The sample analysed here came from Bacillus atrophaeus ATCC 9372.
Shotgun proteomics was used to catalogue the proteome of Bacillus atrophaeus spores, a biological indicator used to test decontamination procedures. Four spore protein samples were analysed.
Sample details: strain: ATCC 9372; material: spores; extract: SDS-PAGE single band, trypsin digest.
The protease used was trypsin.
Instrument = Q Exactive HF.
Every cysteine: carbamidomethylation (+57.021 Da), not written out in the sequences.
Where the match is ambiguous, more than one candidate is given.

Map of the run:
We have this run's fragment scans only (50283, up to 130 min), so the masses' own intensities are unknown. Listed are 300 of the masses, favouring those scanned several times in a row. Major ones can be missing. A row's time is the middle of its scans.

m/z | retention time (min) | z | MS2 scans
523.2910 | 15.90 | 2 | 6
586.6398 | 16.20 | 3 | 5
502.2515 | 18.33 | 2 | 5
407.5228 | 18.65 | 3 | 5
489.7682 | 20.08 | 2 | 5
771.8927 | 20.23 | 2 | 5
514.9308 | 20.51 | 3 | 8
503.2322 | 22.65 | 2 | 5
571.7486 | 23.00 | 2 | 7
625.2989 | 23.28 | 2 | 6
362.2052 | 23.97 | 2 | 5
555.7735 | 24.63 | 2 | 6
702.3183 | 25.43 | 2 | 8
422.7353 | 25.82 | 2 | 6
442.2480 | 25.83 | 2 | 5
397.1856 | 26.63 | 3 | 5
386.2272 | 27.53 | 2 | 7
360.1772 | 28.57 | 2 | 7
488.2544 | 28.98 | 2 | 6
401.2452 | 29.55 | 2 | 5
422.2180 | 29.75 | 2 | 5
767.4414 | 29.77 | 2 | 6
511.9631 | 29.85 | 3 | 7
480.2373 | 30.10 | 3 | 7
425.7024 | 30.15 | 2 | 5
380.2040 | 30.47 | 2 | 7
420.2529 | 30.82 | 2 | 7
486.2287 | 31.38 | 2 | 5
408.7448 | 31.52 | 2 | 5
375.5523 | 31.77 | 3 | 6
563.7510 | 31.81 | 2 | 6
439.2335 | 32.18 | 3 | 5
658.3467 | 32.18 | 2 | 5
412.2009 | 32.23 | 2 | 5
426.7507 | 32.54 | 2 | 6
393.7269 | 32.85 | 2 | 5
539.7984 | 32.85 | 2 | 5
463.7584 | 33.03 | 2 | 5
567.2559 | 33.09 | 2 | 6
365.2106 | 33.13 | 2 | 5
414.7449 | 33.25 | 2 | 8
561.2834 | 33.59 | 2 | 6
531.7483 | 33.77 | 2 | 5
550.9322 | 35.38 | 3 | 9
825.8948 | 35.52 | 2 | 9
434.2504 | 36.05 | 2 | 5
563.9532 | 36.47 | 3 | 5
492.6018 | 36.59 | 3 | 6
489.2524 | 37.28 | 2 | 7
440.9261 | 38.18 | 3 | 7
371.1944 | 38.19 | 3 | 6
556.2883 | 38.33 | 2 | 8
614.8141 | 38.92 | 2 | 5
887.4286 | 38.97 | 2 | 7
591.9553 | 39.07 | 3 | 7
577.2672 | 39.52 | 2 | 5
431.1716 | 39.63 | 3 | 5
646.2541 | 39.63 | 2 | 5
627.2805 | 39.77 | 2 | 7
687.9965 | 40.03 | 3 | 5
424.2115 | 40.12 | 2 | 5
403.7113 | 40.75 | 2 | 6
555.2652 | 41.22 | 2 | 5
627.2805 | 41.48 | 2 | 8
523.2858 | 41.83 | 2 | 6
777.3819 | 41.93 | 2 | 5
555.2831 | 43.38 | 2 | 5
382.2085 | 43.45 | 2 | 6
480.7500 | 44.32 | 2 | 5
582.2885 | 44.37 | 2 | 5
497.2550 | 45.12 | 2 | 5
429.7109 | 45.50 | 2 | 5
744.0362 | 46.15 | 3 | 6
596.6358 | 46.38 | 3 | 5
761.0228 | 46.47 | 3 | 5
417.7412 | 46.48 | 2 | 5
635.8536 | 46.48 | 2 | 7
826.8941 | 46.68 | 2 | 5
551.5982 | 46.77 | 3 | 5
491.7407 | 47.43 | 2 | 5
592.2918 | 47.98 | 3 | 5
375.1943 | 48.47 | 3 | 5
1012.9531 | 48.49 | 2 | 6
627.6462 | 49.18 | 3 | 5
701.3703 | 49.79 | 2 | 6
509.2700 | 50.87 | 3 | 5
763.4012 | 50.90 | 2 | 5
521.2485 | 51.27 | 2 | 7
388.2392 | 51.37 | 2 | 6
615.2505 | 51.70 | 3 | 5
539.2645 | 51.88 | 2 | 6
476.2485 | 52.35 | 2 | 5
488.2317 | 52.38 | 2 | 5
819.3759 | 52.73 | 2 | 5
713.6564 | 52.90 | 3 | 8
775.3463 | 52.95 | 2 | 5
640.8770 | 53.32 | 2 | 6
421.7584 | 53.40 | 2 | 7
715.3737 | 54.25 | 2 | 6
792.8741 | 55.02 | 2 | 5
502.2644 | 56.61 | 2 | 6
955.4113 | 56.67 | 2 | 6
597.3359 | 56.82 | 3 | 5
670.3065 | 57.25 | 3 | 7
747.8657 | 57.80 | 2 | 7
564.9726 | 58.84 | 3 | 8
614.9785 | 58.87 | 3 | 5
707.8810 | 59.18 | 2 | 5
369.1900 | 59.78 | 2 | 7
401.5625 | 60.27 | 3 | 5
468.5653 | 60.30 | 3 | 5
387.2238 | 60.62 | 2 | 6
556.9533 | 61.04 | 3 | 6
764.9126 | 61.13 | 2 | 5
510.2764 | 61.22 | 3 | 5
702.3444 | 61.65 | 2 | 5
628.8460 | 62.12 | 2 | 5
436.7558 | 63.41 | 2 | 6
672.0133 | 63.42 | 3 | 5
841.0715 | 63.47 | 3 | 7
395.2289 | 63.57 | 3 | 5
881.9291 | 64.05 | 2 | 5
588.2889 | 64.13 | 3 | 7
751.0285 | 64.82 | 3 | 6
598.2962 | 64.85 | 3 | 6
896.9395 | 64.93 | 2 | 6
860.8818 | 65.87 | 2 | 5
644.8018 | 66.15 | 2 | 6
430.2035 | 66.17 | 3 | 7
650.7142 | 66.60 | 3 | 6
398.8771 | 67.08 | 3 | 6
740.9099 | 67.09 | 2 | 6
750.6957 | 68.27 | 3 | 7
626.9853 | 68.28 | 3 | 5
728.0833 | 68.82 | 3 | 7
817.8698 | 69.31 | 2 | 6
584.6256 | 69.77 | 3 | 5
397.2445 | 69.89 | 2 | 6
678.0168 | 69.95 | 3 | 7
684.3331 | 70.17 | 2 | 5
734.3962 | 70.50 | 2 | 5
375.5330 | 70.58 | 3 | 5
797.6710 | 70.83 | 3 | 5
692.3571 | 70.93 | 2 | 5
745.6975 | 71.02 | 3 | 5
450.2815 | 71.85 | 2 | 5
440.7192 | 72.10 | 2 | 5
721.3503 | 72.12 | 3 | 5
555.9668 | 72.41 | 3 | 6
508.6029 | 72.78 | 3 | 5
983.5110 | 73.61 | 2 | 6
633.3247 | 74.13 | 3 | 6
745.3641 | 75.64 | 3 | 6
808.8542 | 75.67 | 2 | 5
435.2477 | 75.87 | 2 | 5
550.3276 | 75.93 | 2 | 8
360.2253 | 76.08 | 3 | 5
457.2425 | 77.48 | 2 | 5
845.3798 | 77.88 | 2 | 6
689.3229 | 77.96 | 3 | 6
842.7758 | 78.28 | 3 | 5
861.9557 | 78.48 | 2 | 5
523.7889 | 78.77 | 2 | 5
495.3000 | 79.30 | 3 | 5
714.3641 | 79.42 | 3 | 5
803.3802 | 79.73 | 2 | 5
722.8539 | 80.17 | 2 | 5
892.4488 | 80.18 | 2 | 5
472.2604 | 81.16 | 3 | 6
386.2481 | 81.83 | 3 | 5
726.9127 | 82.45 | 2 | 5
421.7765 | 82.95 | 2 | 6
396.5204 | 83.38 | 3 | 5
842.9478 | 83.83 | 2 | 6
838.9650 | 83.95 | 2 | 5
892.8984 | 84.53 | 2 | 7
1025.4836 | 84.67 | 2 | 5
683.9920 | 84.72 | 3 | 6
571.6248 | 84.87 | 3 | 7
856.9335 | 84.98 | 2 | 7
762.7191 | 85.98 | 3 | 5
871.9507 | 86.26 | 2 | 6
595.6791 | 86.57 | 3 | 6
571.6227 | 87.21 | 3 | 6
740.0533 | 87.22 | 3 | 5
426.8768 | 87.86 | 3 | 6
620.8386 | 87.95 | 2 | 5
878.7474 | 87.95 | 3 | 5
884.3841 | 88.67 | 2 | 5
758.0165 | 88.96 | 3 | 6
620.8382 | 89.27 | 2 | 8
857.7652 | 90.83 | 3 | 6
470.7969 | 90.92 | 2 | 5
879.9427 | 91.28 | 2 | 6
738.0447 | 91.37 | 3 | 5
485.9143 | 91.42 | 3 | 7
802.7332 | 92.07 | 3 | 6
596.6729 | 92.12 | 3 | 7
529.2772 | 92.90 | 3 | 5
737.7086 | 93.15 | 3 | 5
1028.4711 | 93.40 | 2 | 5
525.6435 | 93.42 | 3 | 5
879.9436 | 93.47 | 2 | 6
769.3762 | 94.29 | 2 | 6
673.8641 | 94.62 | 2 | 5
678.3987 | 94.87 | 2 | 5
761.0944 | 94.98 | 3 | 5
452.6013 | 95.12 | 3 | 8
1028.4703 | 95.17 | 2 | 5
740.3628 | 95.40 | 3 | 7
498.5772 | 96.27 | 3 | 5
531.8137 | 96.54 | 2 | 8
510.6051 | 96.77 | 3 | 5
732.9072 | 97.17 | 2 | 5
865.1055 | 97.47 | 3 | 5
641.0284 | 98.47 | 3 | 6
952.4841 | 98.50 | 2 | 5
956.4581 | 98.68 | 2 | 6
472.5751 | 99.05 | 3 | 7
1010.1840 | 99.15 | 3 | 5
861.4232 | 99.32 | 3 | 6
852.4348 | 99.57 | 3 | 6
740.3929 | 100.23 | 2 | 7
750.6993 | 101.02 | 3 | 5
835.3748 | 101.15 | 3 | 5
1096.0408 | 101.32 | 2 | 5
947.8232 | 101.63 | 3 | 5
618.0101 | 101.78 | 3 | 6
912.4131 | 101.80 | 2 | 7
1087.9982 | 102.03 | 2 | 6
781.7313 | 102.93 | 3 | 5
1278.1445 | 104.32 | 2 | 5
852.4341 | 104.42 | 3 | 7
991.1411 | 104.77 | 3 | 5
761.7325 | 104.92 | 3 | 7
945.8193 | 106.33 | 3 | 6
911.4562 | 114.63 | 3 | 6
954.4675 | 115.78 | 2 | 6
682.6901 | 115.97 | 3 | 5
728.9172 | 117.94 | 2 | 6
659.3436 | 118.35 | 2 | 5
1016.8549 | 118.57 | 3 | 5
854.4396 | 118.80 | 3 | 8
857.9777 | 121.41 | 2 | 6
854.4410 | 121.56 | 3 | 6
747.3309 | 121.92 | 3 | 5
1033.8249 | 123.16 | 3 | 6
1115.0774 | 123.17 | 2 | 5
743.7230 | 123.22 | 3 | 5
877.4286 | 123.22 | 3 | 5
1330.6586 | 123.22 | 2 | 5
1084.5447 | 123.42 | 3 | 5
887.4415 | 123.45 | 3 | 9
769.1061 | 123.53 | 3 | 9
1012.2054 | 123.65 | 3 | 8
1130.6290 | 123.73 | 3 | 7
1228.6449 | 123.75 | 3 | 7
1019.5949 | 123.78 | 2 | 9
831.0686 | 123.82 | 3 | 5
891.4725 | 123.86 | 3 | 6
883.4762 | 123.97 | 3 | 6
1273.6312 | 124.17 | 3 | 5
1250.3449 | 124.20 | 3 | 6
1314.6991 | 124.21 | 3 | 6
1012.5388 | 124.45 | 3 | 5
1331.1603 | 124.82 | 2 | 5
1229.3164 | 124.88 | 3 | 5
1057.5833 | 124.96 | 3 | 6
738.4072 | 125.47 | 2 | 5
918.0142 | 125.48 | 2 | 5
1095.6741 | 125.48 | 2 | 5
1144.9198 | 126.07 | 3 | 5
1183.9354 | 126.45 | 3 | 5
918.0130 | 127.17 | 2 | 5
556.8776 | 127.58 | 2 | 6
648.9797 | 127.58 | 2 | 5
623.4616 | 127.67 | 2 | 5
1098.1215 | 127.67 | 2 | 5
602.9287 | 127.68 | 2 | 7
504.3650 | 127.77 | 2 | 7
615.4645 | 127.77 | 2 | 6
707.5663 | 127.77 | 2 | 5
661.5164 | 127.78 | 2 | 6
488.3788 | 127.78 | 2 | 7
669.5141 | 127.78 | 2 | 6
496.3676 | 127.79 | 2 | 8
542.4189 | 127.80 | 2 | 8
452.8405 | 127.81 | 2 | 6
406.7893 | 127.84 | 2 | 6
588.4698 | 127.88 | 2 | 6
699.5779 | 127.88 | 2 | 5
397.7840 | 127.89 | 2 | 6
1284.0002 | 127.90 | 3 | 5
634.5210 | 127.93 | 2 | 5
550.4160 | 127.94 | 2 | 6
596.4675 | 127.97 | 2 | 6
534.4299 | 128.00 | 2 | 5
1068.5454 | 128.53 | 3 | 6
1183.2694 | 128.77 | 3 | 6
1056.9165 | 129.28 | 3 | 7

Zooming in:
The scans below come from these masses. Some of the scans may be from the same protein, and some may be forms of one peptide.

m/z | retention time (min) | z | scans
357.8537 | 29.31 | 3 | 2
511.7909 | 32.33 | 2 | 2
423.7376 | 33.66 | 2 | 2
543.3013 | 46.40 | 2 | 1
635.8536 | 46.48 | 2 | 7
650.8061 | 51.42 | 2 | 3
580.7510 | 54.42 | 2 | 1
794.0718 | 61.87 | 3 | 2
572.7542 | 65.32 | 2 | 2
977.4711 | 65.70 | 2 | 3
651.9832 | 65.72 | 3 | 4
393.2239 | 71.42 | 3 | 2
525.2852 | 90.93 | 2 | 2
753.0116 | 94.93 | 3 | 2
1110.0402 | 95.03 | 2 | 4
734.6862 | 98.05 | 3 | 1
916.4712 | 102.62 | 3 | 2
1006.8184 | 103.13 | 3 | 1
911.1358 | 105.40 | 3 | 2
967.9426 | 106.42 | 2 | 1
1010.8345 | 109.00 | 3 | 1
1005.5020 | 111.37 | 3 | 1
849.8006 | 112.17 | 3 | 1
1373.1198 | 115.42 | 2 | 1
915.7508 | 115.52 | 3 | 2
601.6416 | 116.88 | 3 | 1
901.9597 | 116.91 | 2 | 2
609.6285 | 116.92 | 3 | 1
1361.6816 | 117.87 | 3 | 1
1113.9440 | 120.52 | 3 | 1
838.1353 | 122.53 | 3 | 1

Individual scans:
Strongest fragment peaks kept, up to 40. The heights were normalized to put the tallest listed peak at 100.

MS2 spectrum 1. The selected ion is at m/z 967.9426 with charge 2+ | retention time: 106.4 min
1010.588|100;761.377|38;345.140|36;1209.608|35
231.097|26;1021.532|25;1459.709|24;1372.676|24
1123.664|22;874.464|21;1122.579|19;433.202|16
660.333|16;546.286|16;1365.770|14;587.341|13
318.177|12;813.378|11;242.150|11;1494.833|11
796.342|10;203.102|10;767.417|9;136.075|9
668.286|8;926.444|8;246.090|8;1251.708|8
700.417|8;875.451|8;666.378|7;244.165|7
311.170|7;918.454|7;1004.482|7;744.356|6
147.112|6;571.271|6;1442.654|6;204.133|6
Peptide: TENMSYSTFITNLDNGK, 99%
Annotation: 147.112 is y1, 204.133 is y2, 318.177 is y3, 433.202 is y4, 546.286 is y5, 660.333 is y6, 761.377 is y7, 874.464 is y8, 1021.532 is y9, 1122.579 is y10, 1209.608 is y11, 1372.676 is y12, 1459.709 is y13, 231.097 is b2, 345.140 is b3, 744.356 is y7-NH3, 203.102 is a2, 246.090 is NM internal, 136.075 is Imm-Y
Likely also present: AGLAEENQIPNVILETPK, charge 2, m/z 968.52; its peaks: 242.150 is b3, 244.165 is y2, 571.271 is b6, 587.341 is y5, 813.378 is b8, 1010.588 is y9, 1123.664 is y10, 1365.770 is y12

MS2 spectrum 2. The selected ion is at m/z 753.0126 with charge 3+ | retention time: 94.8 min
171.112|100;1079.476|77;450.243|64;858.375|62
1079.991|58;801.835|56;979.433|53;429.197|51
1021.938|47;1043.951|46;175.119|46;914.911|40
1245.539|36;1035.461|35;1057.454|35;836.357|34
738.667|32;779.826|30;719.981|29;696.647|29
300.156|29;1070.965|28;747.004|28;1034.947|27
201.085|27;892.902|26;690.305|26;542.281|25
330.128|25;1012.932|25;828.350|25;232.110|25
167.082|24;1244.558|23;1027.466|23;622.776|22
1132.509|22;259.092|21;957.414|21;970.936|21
Peptide: VAEEIIFGEVSTGAHNDFQR + a calcium ion in place of two protons (+37.947 Da) (site open), 40%
Annotation: 175.119 is y1, 450.243 is y3, 1132.509 is y10, 801.835 is y14(2+), 858.375 is y15(2+), 914.911 is y16(2+), 979.433 is y17(2+), 1043.951 is y18(2+), 1079.476 is y19(2+), 171.112 is b2, 300.156 is b3, 429.197 is b4, 542.281 is b5, 1027.466 is y9-H2O, 1034.947 is y18-H2O(2+), 1070.965 is y19-NH3(2+), 747.004 is parent-H2O(3+), 201.085 is AE internal, 259.092 is EE internal, 330.128 is AEE internal

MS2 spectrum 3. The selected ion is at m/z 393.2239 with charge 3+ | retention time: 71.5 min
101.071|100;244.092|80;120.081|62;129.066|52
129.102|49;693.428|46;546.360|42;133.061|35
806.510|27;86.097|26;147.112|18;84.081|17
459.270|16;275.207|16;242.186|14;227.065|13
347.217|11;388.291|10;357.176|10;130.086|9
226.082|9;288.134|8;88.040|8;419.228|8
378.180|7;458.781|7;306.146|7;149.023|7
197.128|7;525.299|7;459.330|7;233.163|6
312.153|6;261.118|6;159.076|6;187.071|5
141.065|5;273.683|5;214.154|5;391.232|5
Peptide: GADQIFSALKK, 99%
Annotation: 147.112 is y1, 275.207 is y2, 388.291 is y3, 459.330 is y4, 546.360 is y5, 273.683 is y5(2+), 693.428 is y6, 347.217 is y6(2+), 806.510 is y7, 525.299 is y9(2+), 129.066 is b2, 244.092 is b3, 129.102 is y1-H2O, 130.086 is y1-NH3, 458.781 is y8-H2O(2+), 459.270 is y8-NH3(2+), 226.082 is b3-H2O, 101.071 is a2, 141.065 is SA-H2O internal, 159.076 is SA internal, 187.071 is AD internal, 242.186 is LK internal, 288.134 is FSA-H2O internal, 306.146 is FSA internal, 357.176 is DQI internal, 419.228 is IFSA internal, 84.081 is Imm-K-NH3, 86.097 is Imm-L/I, 88.040 is Imm-D, 120.081 is Imm-F

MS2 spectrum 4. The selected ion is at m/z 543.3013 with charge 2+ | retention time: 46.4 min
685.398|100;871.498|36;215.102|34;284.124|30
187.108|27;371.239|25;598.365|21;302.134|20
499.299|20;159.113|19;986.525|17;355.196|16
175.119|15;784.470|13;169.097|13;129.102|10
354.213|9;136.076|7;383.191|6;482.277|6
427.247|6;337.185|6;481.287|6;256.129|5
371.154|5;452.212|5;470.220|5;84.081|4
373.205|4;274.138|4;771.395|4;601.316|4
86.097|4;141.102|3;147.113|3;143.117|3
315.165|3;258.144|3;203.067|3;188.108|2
Peptide: VDSVSVQPVR, 99%
Annotation: 175.119 is y1, 371.239 is y3, 499.299 is y4, 598.365 is y5, 685.398 is y6, 784.470 is y7, 871.498 is y8, 986.525 is y9, 215.102 is b2, 302.134 is b3, 354.213 is y3-NH3, 481.287 is y4-H2O, 427.247 is y8-H2O(2+), 284.124 is b3-H2O, 383.191 is b4-H2O, 470.220 is b5-H2O, 187.108 is a2, 274.138 is a3, 203.067 is DS internal, 315.165 is SVQ internal, 373.205 is SVSV internal

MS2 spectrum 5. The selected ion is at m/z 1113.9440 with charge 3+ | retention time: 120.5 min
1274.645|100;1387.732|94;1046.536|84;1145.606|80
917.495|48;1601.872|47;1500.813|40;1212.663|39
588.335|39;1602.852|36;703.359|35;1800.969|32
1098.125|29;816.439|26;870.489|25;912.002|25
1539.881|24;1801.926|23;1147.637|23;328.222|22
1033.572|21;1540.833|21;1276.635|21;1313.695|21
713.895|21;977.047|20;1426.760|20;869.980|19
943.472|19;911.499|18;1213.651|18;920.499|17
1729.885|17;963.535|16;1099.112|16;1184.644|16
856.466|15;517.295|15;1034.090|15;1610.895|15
Peptide: TILTENRDKLELIAQTLLEVETLDAEQIK, 99%
Annotation: 517.295 is y4, 588.335 is y5, 703.359 is y6, 816.439 is y7, 917.495 is y8, 1046.536 is y9, 1145.606 is y10, 1274.645 is y11, 1387.732 is y12, 1500.813 is y13, 1601.872 is y14, 1800.969 is y16, 328.222 is b3, 943.472 is b8, 1184.644 is b10, 1313.695 is b11, 713.895 is b12(2+), 1539.881 is b13, 1610.895 is b14, 869.980 is b15(2+), 920.499 is b16(2+), 977.047 is b17(2+), 1098.125 is b19(2+), 1147.637 is b20(2+), 1540.833 is b27(2+), 856.466 is y15-H2O(2+), 911.499 is b16-H2O(2+), 912.002 is b16-NH3(2+)

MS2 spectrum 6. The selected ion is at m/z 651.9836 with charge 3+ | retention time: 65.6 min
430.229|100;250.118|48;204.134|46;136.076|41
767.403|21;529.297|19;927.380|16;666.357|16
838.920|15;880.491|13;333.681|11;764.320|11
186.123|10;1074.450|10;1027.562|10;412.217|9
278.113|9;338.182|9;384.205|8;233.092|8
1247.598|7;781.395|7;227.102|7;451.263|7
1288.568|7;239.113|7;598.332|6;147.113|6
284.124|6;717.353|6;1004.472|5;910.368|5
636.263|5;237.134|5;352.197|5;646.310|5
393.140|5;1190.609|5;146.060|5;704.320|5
Peptide: NYDKDQYFLTHVPEGK, 99%
Annotation: 147.113 is y1, 204.134 is y2, 430.229 is y4, 529.297 is y5, 666.357 is y6, 333.681 is y6(2+), 767.403 is y7, 384.205 is y7(2+), 880.491 is y8, 1027.562 is y9, 1190.609 is y10, 717.353 is y12(2+), 781.395 is y13(2+), 838.920 is y14(2+), 278.113 is b2, 393.140 is b3, 636.263 is b5, 764.320 is b6, 927.380 is b7, 1074.450 is b8, 186.123 is y2-H2O, 412.217 is y4-H2O, 704.320 is b11-H2O(2+), 250.118 is a2, 646.310 is parent-NH3(3+), 227.102 is PE internal, 237.134 is HV internal, 239.113 is TH internal, 284.124 is PEG internal, 338.182 is THV internal, 352.197 is LTH internal, 451.263 is LTHV internal, 136.076 is Imm-Y

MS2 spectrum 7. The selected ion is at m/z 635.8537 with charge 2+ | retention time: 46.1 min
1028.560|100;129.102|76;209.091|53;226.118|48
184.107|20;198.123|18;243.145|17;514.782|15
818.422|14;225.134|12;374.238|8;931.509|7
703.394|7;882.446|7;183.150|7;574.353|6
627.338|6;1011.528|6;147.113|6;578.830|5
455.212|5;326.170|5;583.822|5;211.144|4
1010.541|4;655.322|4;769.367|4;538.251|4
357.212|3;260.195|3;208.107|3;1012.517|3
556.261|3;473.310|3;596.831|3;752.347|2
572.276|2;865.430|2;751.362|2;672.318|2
Peptide: NKPLDETVNLK, 99%
Annotation: 147.113 is y1, 260.195 is y2, 374.238 is y3, 473.310 is y4, 574.353 is y5, 703.394 is y6, 818.422 is y7, 931.509 is y8, 1028.560 is y9, 514.782 is y9(2+), 578.830 is y10(2+), 243.145 is b2, 129.102 is y1-H2O, 357.212 is y3-NH3, 1010.541 is y9-H2O, 225.134 is b2-H2O, 226.118 is b2-NH3, 627.338 is parent-NH3(2+), 183.150 is PL-CO internal, 211.144 is PL internal, 326.170 is PLD internal, 455.212 is PLDE internal, 556.261 is PLDET internal, 655.322 is PLDETV internal

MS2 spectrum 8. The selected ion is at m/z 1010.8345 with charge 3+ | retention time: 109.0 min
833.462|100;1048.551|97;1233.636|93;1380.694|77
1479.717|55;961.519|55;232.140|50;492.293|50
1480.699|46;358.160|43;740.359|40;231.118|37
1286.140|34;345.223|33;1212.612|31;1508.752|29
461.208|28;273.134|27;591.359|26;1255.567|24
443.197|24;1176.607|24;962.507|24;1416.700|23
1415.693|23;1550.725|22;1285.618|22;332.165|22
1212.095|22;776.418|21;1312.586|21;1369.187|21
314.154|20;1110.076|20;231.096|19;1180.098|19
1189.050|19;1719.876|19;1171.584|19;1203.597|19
Peptide: MVTEFGM[Oxidation]SDKLGPLQFGQSQGGQVFLGR, 99%
Annotation: 232.140 is y2, 345.223 is y3, 492.293 is y4, 591.359 is y5, 833.462 is y8, 961.519 is y9, 1048.551 is y10, 1176.607 is y11, 1233.636 is y12, 1380.694 is y13, 1508.752 is y14, 1110.076 is y21(2+), 1212.095 is y23(2+), 231.118 is b2, 332.165 is b3, 461.208 is b4, 1255.567 is b11, 1312.586 is b12, 1203.597 is y23-NH3(2+), 314.154 is b3-H2O, 443.197 is b4-H2O, 231.096 is TE internal

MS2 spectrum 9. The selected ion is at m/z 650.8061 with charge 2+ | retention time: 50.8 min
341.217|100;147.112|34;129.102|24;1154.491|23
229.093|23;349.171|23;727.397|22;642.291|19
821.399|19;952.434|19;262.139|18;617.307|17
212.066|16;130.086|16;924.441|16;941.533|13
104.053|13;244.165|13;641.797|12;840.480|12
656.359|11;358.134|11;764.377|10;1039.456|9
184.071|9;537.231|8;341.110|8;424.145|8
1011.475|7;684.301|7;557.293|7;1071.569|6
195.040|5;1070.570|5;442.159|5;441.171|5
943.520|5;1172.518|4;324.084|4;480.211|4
Peptide: RMVTEFGMSDK, 99%
Annotation: 147.112 is y1, 262.139 is y2, 349.171 is y3, 480.211 is y4, 537.231 is y5, 684.301 is y6, 617.307 is b5, 764.377 is b6, 821.399 is b7, 952.434 is b8, 1039.456 is b9, 1154.491 is b10, 129.102 is y1-H2O, 130.086 is y1-NH3, 924.441 is a8, 1011.475 is a9, 641.797 is parent-H2O(2+), 642.291 is parent-NH3(2+), 104.053 is Imm-M
Likely also present: NNETLAVTDPPK, charge 2, m/z 649.83; its peaks: 229.093 is b2, 244.165 is y2, 341.217 is y3, 358.134 is b3, 557.293 is y5, 656.359 is y6, 727.397 is y7, 840.480 is y8, 941.533 is y9, 1070.570 is y10

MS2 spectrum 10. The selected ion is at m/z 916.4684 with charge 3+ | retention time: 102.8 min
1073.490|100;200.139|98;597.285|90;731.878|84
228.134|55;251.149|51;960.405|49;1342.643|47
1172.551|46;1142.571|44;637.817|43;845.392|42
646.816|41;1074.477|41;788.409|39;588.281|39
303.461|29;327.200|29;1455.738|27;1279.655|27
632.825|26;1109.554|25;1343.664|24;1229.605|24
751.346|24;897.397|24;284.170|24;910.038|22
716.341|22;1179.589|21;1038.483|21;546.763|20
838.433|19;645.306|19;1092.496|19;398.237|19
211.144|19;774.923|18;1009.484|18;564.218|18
Peptide: NIVAYHEAGHTVIGLVLDEADM[Oxidation]VHK, 99%
Annotation: 284.170 is y2, 645.306 is y5, 716.341 is y6, 845.392 is y7, 960.405 is y8, 1073.490 is y9, 1172.551 is y10, 1342.643 is y12, 1455.738 is y13, 228.134 is b2, 327.200 is b3, 398.237 is b4, 1092.496 is b10, 546.763 is b10(2+), 597.285 is b11(2+), 646.816 is b12(2+), 731.878 is b14(2+), 788.409 is b15(2+), 1109.554 is b21(2+), 1009.484 is y9-CH4SO, 588.281 is b11-H2O(2+), 637.817 is b12-H2O(2+), 200.139 is a2

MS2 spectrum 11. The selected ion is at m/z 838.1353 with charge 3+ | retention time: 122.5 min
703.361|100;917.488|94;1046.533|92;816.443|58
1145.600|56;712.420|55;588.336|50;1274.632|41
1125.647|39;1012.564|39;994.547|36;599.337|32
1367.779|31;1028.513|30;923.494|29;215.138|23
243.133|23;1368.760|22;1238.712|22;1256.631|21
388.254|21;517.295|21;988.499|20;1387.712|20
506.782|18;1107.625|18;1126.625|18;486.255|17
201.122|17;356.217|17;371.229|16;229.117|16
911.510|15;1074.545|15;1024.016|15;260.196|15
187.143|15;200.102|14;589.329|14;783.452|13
Against scan 5, this peptide measures about 827.43 Da lighter. The peaks in common include scan 5's y5, y6, y7, y8, y9, y10, y11 and y12. Shifted by that mass, divided by the ion's charge: scan 5's b14 to 783.452 (b7 here), b16(2+) to 506.782 (b9(2+) here).
Peptide: DKLELIAQTLLEVETLDAEQIK, 90%
Annotation: 260.196 is y2, 388.254 is y3, 517.295 is y4, 588.336 is y5, 703.361 is y6, 816.443 is y7, 917.488 is y8, 1046.533 is y9, 1145.600 is y10, 1274.632 is y11, 1387.712 is y12, 486.255 is b4, 599.337 is b5, 712.420 is b6, 783.452 is b7, 911.510 is b8, 1012.564 is b9, 506.782 is b9(2+), 1125.647 is b10, 1367.779 is b12, 371.229 is y3-NH3, 1028.513 is y9-H2O, 1256.631 is y11-H2O, 1126.625 is y20-NH3(2+), 994.547 is b9-H2O, 1107.625 is b10-H2O, 187.143 is TL-CO internal, 200.102 is AQ internal, 201.122 is EV-CO internal, 215.138 is TL internal, 229.117 is EV internal, 243.133 is LE internal, 356.217 is LEL internal

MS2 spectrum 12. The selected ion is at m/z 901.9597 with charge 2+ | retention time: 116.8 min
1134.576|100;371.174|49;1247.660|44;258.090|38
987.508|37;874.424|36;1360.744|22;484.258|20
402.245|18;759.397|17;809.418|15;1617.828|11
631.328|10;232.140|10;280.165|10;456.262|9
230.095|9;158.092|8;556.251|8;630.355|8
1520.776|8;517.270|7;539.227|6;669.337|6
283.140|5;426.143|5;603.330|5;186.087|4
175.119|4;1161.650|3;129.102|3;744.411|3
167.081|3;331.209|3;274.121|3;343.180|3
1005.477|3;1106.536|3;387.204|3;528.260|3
Peptide: NAPCLIFIDEIDAVGR, 99%
Annotation: 175.119 is y1, 232.140 is y2, 331.209 is y3, 402.245 is y4, 517.270 is y5, 630.355 is y6, 759.397 is y7, 874.424 is y8, 987.508 is y9, 1134.576 is y10, 1247.660 is y11, 1360.744 is y12, 1520.776 is y13, 1617.828 is y14, 809.418 is y14(2+), 186.087 is b2, 283.140 is b3, 556.251 is b5, 669.337 is b6, 426.143 is b4-NH3, 539.227 is b5-NH3, 158.092 is a2, 528.260 is a5, 230.095 is PC-CO internal, 258.090 is PC internal, 274.121 is CL internal, 371.174 is PCL internal, 387.204 is CLI internal, 484.258 is PCLI internal, 631.328 is PCLIF internal, 744.411 is PCLIFI internal

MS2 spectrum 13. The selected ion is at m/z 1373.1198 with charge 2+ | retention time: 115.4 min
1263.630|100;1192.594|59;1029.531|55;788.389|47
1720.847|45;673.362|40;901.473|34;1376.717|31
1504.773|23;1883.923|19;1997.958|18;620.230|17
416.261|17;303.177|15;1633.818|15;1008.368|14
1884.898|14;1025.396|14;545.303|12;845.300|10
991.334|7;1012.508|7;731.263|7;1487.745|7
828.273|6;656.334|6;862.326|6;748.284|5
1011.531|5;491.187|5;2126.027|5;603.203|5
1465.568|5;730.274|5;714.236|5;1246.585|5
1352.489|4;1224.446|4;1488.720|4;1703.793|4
Peptide: DFNNEQNYSEQIAYQIDQEIQR, 99%
Annotation: 303.177 is y2, 416.261 is y3, 545.303 is y4, 673.362 is y5, 788.389 is y6, 901.473 is y7, 1029.531 is y8, 1192.594 is y9, 1263.630 is y10, 1376.717 is y11, 1504.773 is y12, 1633.818 is y13, 1720.847 is y14, 1883.923 is y15, 1997.958 is y16, 2126.027 is y17, 491.187 is b4, 620.230 is b5, 748.284 is b6, 862.326 is b7, 1025.396 is b8, 656.334 is y5-NH3, 1012.508 is y8-NH3, 1487.745 is y12-NH3, 603.203 is b5-NH3, 730.274 is b6-H2O, 731.263 is b6-NH3, 845.300 is b7-NH3, 1008.368 is b8-NH3, 1224.446 is b10-NH3, 1352.489 is b11-NH3

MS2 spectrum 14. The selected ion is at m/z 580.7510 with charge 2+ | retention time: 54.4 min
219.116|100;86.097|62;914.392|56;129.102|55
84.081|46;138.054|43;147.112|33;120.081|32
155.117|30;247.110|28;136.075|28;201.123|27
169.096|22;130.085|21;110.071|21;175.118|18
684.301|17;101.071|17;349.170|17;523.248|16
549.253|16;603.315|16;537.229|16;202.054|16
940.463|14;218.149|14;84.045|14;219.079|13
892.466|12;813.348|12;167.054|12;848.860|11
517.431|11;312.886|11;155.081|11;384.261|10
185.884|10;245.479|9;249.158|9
Relative to scan 9, the neutral mass is about 140.11 Da lighter. Recurring here: scan 9's y1, y3, y5 and y6.
Peptide: M[Oxidation]VTEFGMSDK, 99%
Annotation: 147.112 is y1, 349.170 is y3, 537.229 is y5, 684.301 is y6, 813.348 is y7, 914.392 is y8, 247.110 is b2, 129.102 is y1-H2O, 130.085 is y1-NH3, 219.116 is a2, 84.045 is Imm-E-H2O, 84.081 is Imm-K-NH3, 120.081 is Imm-F

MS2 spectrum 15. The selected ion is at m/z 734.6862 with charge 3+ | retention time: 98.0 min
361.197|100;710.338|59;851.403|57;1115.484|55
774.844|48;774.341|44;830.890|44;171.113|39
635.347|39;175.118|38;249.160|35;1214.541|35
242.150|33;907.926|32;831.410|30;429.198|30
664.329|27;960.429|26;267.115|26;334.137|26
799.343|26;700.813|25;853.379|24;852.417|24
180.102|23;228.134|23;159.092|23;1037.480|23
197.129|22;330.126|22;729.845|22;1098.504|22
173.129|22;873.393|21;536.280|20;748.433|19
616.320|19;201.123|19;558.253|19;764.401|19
Peptide: VAEEIIFGEVSTGAHN[Ammonia-loss]DFQR, 30% / VAEEIIFGEVSTGAHNDFQ[Ammonia-loss]R, 5%
Localization is not certain.
Annotation for the first candidate: 175.118 is y1, 799.343 is y6, 1115.484 is y10, 558.253 is y10(2+), 1214.541 is y11, 700.813 is y13(2+), 774.341 is y14(2+), 830.890 is y15(2+), 171.113 is b2, 429.198 is b4, 330.126 is AEE internal, 334.137 is FGE internal, 774.844 is y14(2+) isotope

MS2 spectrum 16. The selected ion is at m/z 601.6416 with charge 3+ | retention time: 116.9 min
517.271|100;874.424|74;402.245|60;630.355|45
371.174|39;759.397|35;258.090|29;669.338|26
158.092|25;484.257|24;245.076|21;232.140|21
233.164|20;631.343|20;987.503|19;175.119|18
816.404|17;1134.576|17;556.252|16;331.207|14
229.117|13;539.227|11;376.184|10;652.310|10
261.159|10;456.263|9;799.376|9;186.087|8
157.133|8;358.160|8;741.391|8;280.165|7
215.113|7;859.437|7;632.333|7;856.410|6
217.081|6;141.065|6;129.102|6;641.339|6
Same neutral mass as scan 12, at another charge and at about the same time. Shared peaks include that scan's y3, y4, y5, y6, y7, y8, y9 and y10.
Peptide: NAPCLIFIDEIDAVGR, 99%
Annotation: 175.119 is y1, 232.140 is y2, 331.207 is y3, 402.245 is y4, 517.271 is y5, 630.355 is y6, 759.397 is y7, 874.424 is y8, 987.503 is y9, 1134.576 is y10, 186.087 is b2, 556.252 is b5, 669.338 is b6, 816.404 is b7, 215.113 is y2-NH3, 741.391 is y7-H2O, 856.410 is y8-H2O, 539.227 is b5-NH3, 652.310 is b6-NH3, 799.376 is b7-NH3, 158.092 is a2, 641.339 is a6, 217.081 is DE-CO internal, 229.117 is ID internal, 233.164 is IF-CO internal, 245.076 is DE internal, 258.090 is PC internal, 261.159 is IF internal, 358.160 is IDE internal, 371.174 is PCL internal, 376.184 is FID internal, 484.257 is PCLI internal

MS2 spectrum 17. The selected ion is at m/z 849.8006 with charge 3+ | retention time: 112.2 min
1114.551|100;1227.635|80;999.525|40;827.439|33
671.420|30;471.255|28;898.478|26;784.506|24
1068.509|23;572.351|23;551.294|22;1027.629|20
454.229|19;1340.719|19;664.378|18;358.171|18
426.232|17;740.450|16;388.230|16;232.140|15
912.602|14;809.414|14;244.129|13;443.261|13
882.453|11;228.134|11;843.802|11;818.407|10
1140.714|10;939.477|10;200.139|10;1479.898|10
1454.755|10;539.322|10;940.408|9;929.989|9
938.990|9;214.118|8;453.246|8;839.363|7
Peptide: EDRYFQTKPELLDKIVGLLGGR, 90%
Annotation: 232.140 is y2, 572.351 is y6, 671.420 is y7, 784.506 is y8, 912.602 is y9, 1027.629 is y10, 1140.714 is y11, 1479.898 is y14, 740.450 is y14(2+), 839.363 is b6, 940.408 is b7, 1068.509 is b8, 818.407 is b13(2+), 882.453 is b14(2+), 938.990 is b15(2+), 809.414 is b13-H2O(2+), 929.989 is b15-H2O(2+), 843.802 is parent-H2O(3+), 228.134 is LGG internal

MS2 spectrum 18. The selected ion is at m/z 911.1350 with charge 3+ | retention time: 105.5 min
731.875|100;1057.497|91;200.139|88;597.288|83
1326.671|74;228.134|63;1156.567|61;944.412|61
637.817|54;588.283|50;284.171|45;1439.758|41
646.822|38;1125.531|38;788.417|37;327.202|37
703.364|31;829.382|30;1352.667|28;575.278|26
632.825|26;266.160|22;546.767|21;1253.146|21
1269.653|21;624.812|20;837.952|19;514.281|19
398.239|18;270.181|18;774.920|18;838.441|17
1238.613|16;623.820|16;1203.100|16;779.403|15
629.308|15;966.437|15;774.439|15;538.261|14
Relative to scan 10, this peptide measures about 16.00 Da lighter. The peaks in common include scan 10's b3, b4, b10(2+), b11(2+), b12(2+), b14(2+), b15(2+) and y2. Moved by the same mass: scan 10's y5 to 629.308, y7 to 829.382, y8 to 944.412, y9 to 1057.497, y10 to 1156.567.
Peptide: NIVAYHEAGHTVIGLVLDEADMVHK, 99%
Annotation: 284.171 is y2, 514.281 is y4, 629.308 is y5, 829.382 is y7, 944.412 is y8, 1057.497 is y9, 1156.567 is y10, 1269.653 is y11, 1326.671 is y12, 1439.758 is y13, 1203.100 is y22(2+), 228.134 is b2, 327.202 is b3, 398.239 is b4, 546.767 is b10(2+), 597.288 is b11(2+), 646.822 is b12(2+), 703.364 is b13(2+), 731.875 is b14(2+), 788.417 is b15(2+), 837.952 is b16(2+), 266.160 is y2-H2O, 588.283 is b11-H2O(2+), 637.817 is b12-H2O(2+), 200.139 is a2, 270.181 is VIG internal

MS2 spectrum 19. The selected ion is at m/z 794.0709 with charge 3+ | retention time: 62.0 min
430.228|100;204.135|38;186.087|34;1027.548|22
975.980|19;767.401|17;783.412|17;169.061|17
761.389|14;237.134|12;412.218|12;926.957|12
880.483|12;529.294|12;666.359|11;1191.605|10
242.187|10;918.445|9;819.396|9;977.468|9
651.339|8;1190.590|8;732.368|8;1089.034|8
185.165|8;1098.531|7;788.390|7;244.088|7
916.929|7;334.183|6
Relative to scan 6, the neutral mass is about 426.26 Da heavier. The peaks in common include that scan's y2, y4, y5, y6, y7, y8 and y9. Shifted by that mass: that scan's b3 to 819.396 (b7 here), b6 to 1190.590 (b10 here).
Peptide: GQLKNYDKDQYFLTHVPEGK, 99%
Annotation: 204.135 is y2, 430.228 is y4, 529.294 is y5, 666.359 is y6, 767.401 is y7, 880.483 is y8, 1027.548 is y9, 977.468 is y16(2+), 732.368 is y18(3+), 186.087 is b2, 819.396 is b7, 1190.590 is b10, 975.980 is b16(2+), 1089.034 is b18(2+), 412.218 is y4-H2O, 651.339 is y11-NH3(2+), 169.061 is b2-NH3, 788.390 is parent-NH3(3+), 237.134 is HV internal, 242.187 is LK internal

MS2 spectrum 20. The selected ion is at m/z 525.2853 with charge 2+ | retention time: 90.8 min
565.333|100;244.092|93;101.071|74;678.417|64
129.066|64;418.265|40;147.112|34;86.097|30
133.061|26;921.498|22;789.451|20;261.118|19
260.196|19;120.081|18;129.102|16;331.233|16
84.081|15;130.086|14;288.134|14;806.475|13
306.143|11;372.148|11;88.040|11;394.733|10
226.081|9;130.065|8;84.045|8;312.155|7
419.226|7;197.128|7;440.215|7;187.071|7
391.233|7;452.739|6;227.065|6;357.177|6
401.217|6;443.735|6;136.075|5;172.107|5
Against scan 3, the neutral mass is about 128.09 Da lighter. Recurring here: that scan's b2, b3 and y1. Moved by the same mass: that scan's y3 to 260.196 (y2 here), y4 to 331.233 (y3 here), y5 to 418.265 (y4 here), y6 to 565.333 (y5 here), y7 to 678.417 (y6 here).
Peptide: GADQIFSALK, 99%
Annotation: 147.112 is y1, 260.196 is y2, 331.233 is y3, 418.265 is y4, 565.333 is y5, 678.417 is y6, 806.475 is y7, 921.498 is y8, 129.066 is b2, 244.092 is b3, 372.148 is b4, 129.102 is y1-H2O, 130.086 is y1-NH3, 789.451 is y7-NH3, 394.733 is y7-H2O(2+), 452.739 is y8-NH3(2+), 226.081 is b3-H2O, 101.071 is a2, 187.071 is AD internal, 288.134 is FSA-H2O internal, 306.143 is FSA internal, 357.177 is DQI internal, 419.226 is IFSA internal, 84.045 is Imm-Q-NH3, 84.081 is Imm-K-NH3, 86.097 is Imm-L/I, 88.040 is Imm-D, 120.081 is Imm-F

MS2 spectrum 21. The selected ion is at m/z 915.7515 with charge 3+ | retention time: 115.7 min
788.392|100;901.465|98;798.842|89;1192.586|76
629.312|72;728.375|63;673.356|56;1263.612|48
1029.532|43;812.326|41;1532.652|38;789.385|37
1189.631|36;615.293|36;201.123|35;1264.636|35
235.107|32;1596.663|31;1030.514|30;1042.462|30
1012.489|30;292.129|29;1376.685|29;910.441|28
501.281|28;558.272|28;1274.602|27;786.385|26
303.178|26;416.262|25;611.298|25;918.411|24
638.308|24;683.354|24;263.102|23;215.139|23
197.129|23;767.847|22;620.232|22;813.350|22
The same neutral mass as scan 13, in a different charge state and at about the same time. Recurring here: scan 13's y2, y3, y5, y6, y7, y8, y9 and y10.
Peptide: DFNNEQNYSEQIAYQIDQEIQR, 90%
Annotation: 303.178 is y2, 416.262 is y3, 673.356 is y5, 788.392 is y6, 901.465 is y7, 1029.532 is y8, 1192.586 is y9, 1263.612 is y10, 263.102 is b2, 620.232 is b5, 1012.489 is y8-NH3, 235.107 is a2

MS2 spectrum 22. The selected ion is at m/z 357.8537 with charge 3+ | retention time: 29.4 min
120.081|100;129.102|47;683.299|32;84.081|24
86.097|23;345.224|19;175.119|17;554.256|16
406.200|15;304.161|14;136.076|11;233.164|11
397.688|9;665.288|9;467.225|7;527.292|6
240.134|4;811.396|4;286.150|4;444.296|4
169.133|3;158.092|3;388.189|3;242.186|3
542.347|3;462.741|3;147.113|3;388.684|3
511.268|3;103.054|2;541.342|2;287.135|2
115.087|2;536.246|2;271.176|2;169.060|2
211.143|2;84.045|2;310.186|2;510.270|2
Peptide: FIKESYER, 99%
Annotation: 175.119 is y1, 304.161 is y2, 467.225 is y3, 554.256 is y4, 683.299 is y5, 811.396 is y6, 406.200 is y6(2+), 462.741 is y7(2+), 158.092 is y1-NH3, 286.150 is y2-H2O, 287.135 is y2-NH3, 536.246 is y4-H2O, 665.288 is y5-H2O, 397.688 is y6-NH3(2+), 233.164 is a2, 242.186 is IK internal, 84.045 is Imm-E-H2O, 84.081 is Imm-K-NH3, 86.097 is Imm-L/I, 120.081 is Imm-F, 136.076 is Imm-Y
Likely also present: GQKVNPVGLR, charge 3, m/z 356.55; its peaks: 345.224 is y3, 444.296 is y4, 527.292 is b5, 541.342 is y5

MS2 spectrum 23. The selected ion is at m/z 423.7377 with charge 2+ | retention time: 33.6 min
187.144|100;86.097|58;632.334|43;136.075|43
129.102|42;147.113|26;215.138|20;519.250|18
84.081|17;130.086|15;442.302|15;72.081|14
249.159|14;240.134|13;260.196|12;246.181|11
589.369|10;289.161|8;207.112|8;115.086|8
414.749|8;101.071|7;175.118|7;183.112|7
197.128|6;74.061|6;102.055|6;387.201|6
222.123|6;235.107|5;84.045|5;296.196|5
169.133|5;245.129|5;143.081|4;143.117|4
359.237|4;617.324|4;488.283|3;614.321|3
Peptide: TILTENR, 98%
Annotation: 175.118 is y1, 289.161 is y2, 519.250 is y4, 632.334 is y5, 215.138 is b2, 614.321 is y5-H2O, 197.128 is b2-H2O, 74.061 is a1, 187.144 is a2, 84.045 is Imm-E-H2O, 86.097 is Imm-L/I, 102.055 is Imm-E

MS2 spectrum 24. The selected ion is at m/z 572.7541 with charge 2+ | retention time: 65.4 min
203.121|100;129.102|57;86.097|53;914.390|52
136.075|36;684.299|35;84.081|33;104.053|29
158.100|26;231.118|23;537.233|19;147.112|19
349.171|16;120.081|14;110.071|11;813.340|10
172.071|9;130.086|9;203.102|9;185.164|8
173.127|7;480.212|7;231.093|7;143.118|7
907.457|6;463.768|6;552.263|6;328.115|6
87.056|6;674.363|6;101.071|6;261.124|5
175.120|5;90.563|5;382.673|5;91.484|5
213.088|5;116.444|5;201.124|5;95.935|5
Relative to scan 14, this peptide measures about 15.99 Da lighter. Recurring here: that scan's y1, y3, y5, y6, y7 and y8. Shifted by that mass: scan 14's b2 to 231.118.
Peptide: MVTEFGMSDK, 99%
Annotation: 147.112 is y1, 349.171 is y3, 480.212 is y4, 537.233 is y5, 684.299 is y6, 813.340 is y7, 914.390 is y8, 231.118 is b2, 129.102 is y1-H2O, 130.086 is y1-NH3, 203.121 is a2, 173.127 is VT-CO internal, 201.124 is VT internal, 84.081 is Imm-K-NH3, 104.053 is Imm-M, 120.081 is Imm-F

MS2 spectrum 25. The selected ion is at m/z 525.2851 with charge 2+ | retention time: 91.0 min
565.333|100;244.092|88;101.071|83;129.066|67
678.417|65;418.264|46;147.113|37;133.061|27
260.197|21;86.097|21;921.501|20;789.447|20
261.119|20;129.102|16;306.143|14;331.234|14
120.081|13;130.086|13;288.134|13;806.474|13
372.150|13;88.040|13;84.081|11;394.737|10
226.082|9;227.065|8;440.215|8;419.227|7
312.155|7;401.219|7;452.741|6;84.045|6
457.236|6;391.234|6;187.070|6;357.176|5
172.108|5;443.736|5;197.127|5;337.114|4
Same precursor as scan 20 and at about the same time. The peaks in common include that scan's y1, y2, y3, y4, y5, y6, y7 and y8.
Peptide: GADQIFSALK, 99%
Annotation: 147.113 is y1, 260.197 is y2, 331.234 is y3, 418.264 is y4, 565.333 is y5, 678.417 is y6, 806.474 is y7, 921.501 is y8, 129.066 is b2, 244.092 is b3, 372.150 is b4, 129.102 is y1-H2O, 130.086 is y1-NH3, 789.447 is y7-NH3, 394.737 is y7-H2O(2+), 452.741 is y8-NH3(2+), 226.082 is b3-H2O, 101.071 is a2, 187.070 is AD internal, 288.134 is FSA-H2O internal, 306.143 is FSA internal, 357.176 is DQI internal, 419.227 is IFSA internal, 84.045 is Imm-Q-NH3, 84.081 is Imm-K-NH3, 86.097 is Imm-L/I, 88.040 is Imm-D, 120.081 is Imm-F

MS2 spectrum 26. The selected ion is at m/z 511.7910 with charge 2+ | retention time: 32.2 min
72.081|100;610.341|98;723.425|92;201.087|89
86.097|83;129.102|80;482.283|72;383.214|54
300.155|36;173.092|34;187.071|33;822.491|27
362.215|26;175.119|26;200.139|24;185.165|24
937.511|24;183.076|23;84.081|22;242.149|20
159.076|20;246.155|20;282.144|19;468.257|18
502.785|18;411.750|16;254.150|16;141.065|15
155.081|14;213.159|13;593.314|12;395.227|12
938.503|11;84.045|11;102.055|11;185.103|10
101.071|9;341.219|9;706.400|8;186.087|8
Peptide: EAVLQVHAR, 99%
Annotation: 175.119 is y1, 246.155 is y2, 383.214 is y3, 482.283 is y4, 610.341 is y5, 723.425 is y6, 362.215 is y6(2+), 822.491 is y7, 411.750 is y7(2+), 201.087 is b2, 300.155 is b3, 593.314 is y5-NH3, 706.400 is y6-NH3, 183.076 is b2-H2O, 282.144 is b3-H2O, 395.227 is b4-H2O, 102.055 is a1, 173.092 is a2, 502.785 is parent-H2O(2+), 185.165 is VL-CO internal, 213.159 is VL internal, 242.149 is LQ internal, 341.219 is VLQ internal, 72.081 is Imm-V, 84.045 is Imm-E-H2O, 86.097 is Imm-L/I, 101.071 is Imm-Q

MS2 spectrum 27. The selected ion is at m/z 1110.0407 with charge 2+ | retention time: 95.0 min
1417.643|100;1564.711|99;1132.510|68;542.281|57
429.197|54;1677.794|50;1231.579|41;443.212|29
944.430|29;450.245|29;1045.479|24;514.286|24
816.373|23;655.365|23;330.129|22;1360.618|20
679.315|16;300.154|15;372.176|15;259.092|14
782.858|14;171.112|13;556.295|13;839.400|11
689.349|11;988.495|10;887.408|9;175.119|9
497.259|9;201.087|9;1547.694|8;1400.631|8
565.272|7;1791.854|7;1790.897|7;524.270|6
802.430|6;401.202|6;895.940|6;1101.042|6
Peptide: VAEEIIFGEVSTGAHNDFQR, 99%
Annotation: 175.119 is y1, 450.245 is y3, 565.272 is y4, 679.315 is y5, 816.373 is y6, 887.408 is y7, 944.430 is y8, 1045.479 is y9, 1132.510 is y10, 1231.579 is y11, 1360.618 is y12, 1417.643 is y13, 1564.711 is y14, 782.858 is y14(2+), 1677.794 is y15, 839.400 is y15(2+), 895.940 is y16(2+), 171.112 is b2, 300.154 is b3, 429.197 is b4, 542.281 is b5, 655.365 is b6, 802.430 is b7, 988.495 is b9, 1547.694 is y14-NH3, 524.270 is b5-H2O, 401.202 is a4, 514.286 is a5, 1101.042 is parent-H2O(2+), 201.087 is AE internal, 259.092 is EE internal, 330.129 is AEE internal, 372.176 is EEI internal, 443.212 is AEEI internal

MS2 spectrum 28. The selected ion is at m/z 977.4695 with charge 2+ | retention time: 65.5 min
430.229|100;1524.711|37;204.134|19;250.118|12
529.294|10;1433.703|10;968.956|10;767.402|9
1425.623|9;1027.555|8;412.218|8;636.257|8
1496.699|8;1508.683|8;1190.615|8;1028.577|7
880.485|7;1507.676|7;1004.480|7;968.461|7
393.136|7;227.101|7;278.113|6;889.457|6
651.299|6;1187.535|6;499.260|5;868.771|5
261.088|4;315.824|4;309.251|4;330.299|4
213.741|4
Same neutral mass as scan 6, at another charge and at about the same time. Shared peaks include that scan's b5, y2, y4, y5, y7, y8, y9 and y10.
Peptide: NYDKDQYFLTHVPEGK, 99%
Annotation: 204.134 is y2, 430.229 is y4, 529.294 is y5, 767.402 is y7, 880.485 is y8, 1027.555 is y9, 1190.615 is y10, 1433.703 is y12, 278.113 is b2, 393.136 is b3, 636.257 is b5, 1187.535 is b9, 1425.623 is b11, 1524.711 is b12, 412.218 is y4-H2O, 261.088 is b2-NH3, 1507.676 is b12-NH3, 250.118 is a2, 968.461 is parent-H2O(2+), 968.956 is parent-NH3(2+), 227.101 is PE internal, 1508.683 is b12-NH3 isotope

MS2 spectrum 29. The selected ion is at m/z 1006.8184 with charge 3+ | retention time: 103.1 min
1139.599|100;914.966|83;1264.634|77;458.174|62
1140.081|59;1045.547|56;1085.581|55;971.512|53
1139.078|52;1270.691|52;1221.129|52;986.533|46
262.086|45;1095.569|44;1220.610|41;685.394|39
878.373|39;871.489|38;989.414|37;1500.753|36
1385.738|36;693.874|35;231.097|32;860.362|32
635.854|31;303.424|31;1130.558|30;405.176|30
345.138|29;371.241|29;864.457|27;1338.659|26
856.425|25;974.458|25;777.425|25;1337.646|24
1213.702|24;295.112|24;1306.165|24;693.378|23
Against scan 4, this peptide measures about 1932.85 Da heavier. The peaks in common include scan 4's y3, y6, y8 and y9.
Peptide: TENM[Oxidation]SYSTFITNLDN[Deamidated]GKVDSVSVQPVR, 99%
Annotation: 371.241 is y3, 685.394 is y6, 871.489 is y8, 986.533 is y9, 1085.581 is y10, 1213.702 is y11, 1270.691 is y12, 635.854 is y12(2+), 1385.738 is y13, 693.378 is y13(2+), 1500.753 is y14, 864.457 is y16(2+), 914.966 is y17(2+), 971.512 is y18(2+), 1095.569 is y20(2+), 1139.078 is y21(2+), 1220.610 is y22(2+), 1337.646 is y24(2+), 231.097 is b2, 345.138 is b3, 1130.558 is y21-NH3(2+), 262.086 is NM[Oxidation] internal, 693.874 is y13(2+) isotope

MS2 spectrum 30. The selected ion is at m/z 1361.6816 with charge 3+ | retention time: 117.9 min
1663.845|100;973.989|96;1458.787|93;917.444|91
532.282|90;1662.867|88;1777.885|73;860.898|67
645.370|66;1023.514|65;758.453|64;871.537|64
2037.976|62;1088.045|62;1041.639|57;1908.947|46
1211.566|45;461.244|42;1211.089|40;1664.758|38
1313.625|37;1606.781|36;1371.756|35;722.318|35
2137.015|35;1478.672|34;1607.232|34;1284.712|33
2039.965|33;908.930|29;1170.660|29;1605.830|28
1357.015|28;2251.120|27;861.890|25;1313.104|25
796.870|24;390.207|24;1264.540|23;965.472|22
Peptide: GAGLGGGHDEREQTLNQLLVEMDGFSSNEGIIIIAATNR, 99%
Annotation: 390.207 is y3, 461.244 is y4, 532.282 is y5, 645.370 is y6, 758.453 is y7, 871.537 is y8, 1041.639 is y10, 1284.712 is y12, 1371.756 is y13, 1458.787 is y14, 1605.830 is y15, 1662.867 is y16, 1777.885 is y17, 1908.947 is y18, 2037.976 is y19, 722.318 is b9, 1478.672 is b15, 796.870 is b16(2+), 860.898 is b17(2+), 917.444 is b18(2+), 973.989 is b19(2+), 1023.514 is b20(2+), 1088.045 is b21(2+), 1211.089 is b23(2+), 1313.104 is b25(2+), 1606.781 is b31(2+), 908.930 is b18-NH3(2+), 965.472 is b19-NH3(2+)

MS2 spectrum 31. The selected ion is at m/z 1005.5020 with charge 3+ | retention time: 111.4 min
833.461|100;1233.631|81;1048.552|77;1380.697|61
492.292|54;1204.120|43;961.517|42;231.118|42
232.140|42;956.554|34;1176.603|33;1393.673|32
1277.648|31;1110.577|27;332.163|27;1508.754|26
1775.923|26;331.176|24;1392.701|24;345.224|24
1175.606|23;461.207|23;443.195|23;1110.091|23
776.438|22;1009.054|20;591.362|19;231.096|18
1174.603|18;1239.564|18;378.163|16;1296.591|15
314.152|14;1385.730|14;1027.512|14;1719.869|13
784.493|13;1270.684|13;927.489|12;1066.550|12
Against scan 8, this peptide measures about 16.00 Da lighter. Shared peaks include scan 8's y8, y9, y10, y11, y12, y13, y14 and y21(2+). Moved by the same mass, divided by the ion's charge: scan 8's b11 to 1239.564, b12 to 1296.591, y23(2+) to 1204.120.
Peptide: MVTEFGMSDKLGPLQFGQSQGGQVFLGR, 99%
Annotation: 232.140 is y2, 345.224 is y3, 492.292 is y4, 591.362 is y5, 776.438 is y7, 833.461 is y8, 961.517 is y9, 1048.552 is y10, 1176.603 is y11, 1233.631 is y12, 1380.697 is y13, 1508.754 is y14, 1775.923 is y17, 1009.054 is y19(2+), 1066.550 is y20(2+), 1110.091 is y21(2+), 1175.606 is y22(2+), 1204.120 is y23(2+), 1277.648 is y24(2+), 1392.701 is y26(2+), 231.118 is b2, 332.163 is b3, 461.207 is b4, 1239.564 is b11, 1296.591 is b12, 1393.673 is b13, 314.152 is b3-H2O, 443.195 is b4-H2O, 231.096 is TE internal, 378.163 is TEF internal

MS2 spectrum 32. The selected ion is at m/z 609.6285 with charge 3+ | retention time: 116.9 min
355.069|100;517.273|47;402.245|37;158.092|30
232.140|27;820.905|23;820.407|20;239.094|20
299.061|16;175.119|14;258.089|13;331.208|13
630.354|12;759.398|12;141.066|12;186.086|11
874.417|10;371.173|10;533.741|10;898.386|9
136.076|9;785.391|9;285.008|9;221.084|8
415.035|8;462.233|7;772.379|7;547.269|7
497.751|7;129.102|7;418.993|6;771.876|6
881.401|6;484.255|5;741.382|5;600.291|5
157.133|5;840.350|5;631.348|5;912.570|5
Relative to scan 12, this peptide measures about 23.96 Da heavier. Recurring here: scan 12's b2, y1, y2, y3, y4, y5, y6 and y7. Shifted by that mass: scan 12's y8 to 898.386.
Peptide: NAPCLIFIDEIDAVGR, carrying an aluminium ion in place of three protons (+23.958 Da) at an undetermined site, 90%
Annotation: 175.119 is y1, 232.140 is y2, 331.208 is y3, 402.245 is y4, 517.273 is y5, 630.354 is y6, 759.398 is y7, 898.386 is y8, 186.086 is b2, 741.382 is y7-H2O, 158.092 is a2, 371.173 is PCL internal, 484.255 is PCLI internal

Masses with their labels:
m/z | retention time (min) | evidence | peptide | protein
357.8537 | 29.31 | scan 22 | FIKESYER | ftsH
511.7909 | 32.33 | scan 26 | EAVLQVHAR | ftsH
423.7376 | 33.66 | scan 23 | TILTENR | ftsH
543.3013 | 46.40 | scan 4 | VDSVSVQPVR | ftsH
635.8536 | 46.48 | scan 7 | NKPLDETVNLK | ftsH
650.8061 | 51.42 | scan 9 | RMVTEFGMSDK | ftsH
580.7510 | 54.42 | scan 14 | M[Oxidation]VTEFGMSDK | ftsH
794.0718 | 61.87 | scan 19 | GQLKNYDKDQYFLTHVPEGK | ftsH
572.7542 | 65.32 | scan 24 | MVTEFGMSDK | ftsH
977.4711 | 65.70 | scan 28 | NYDKDQYFLTHVPEGK | ftsH
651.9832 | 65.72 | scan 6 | NYDKDQYFLTHVPEGK | ftsH
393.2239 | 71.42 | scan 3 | GADQIFSALKK | ftsH
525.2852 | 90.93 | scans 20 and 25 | GADQIFSALK | ftsH
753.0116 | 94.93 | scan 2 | VAEEIIFGEVSTGAHNDFQR with a calcium ion in place of two protons (+37.947 Da) (unlocalised) (only a guess) | ftsH, if the peptide is right
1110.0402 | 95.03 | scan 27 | VAEEIIFGEVSTGAHNDFQR | ftsH
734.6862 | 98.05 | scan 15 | VAEEIIFGEVSTGAHN[Ammonia-loss]DFQR (only a guess) | ftsH, if the peptide is right
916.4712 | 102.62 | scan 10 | NIVAYHEAGHTVIGLVLDEADM[Oxidation]VHK | ftsH
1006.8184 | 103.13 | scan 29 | TENM[Oxidation]SYSTFITNLDN[Deamidated]GKVDSVSVQPVR | ftsH
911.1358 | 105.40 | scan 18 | NIVAYHEAGHTVIGLVLDEADMVHK | ftsH
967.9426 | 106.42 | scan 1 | TENMSYSTFITNLDNGK | ftsH
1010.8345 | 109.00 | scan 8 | MVTEFGM[Oxidation]SDKLGPLQFGQSQGGQVFLGR | ftsH
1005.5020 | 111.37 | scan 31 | MVTEFGMSDKLGPLQFGQSQGGQVFLGR | ftsH
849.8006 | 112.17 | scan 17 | EDRYFQTKPELLDKIVGLLGGR | ftsH
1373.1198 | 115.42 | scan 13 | DFNNEQNYSEQIAYQIDQEIQR | ftsH
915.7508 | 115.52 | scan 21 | DFNNEQNYSEQIAYQIDQEIQR | ftsH
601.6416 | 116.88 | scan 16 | NAPCLIFIDEIDAVGR | ftsH
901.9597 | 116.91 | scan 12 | NAPCLIFIDEIDAVGR | ftsH
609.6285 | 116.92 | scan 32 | NAPCLIFIDEIDAVGR with an aluminium ion in place of three protons (+23.958 Da) (unlocalised) | ftsH
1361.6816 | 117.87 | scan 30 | GAGLGGGHDEREQTLNQLLVEMDGFSSNEGIIIIAATNR | ftsH
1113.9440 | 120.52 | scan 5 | TILTENRDKLELIAQTLLEVETLDAEQIK | ftsH
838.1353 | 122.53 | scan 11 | DKLELIAQTLLEVETLDAEQIK | ftsH

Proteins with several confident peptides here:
- Scans 1, 3, 4, 5, 6, 7, 8, 9, 10, 11, 12, 13, 14, 16, 17, 18, 19, 20, 21, 22, 23, 24, 25, 26, 27, 28, 29, 30, 31 and 32: 22 peptides of ATP-dependent zinc metalloprotease FtsH (ftsH, A0ABN3ZFS3). These scans cover residues 32-58, 65-95, 252-267, 270-308, 337-356, 418-442, 461-502, 509-567 and 570-598 of its 639 residues. Scans 2 and 15 may belong here too.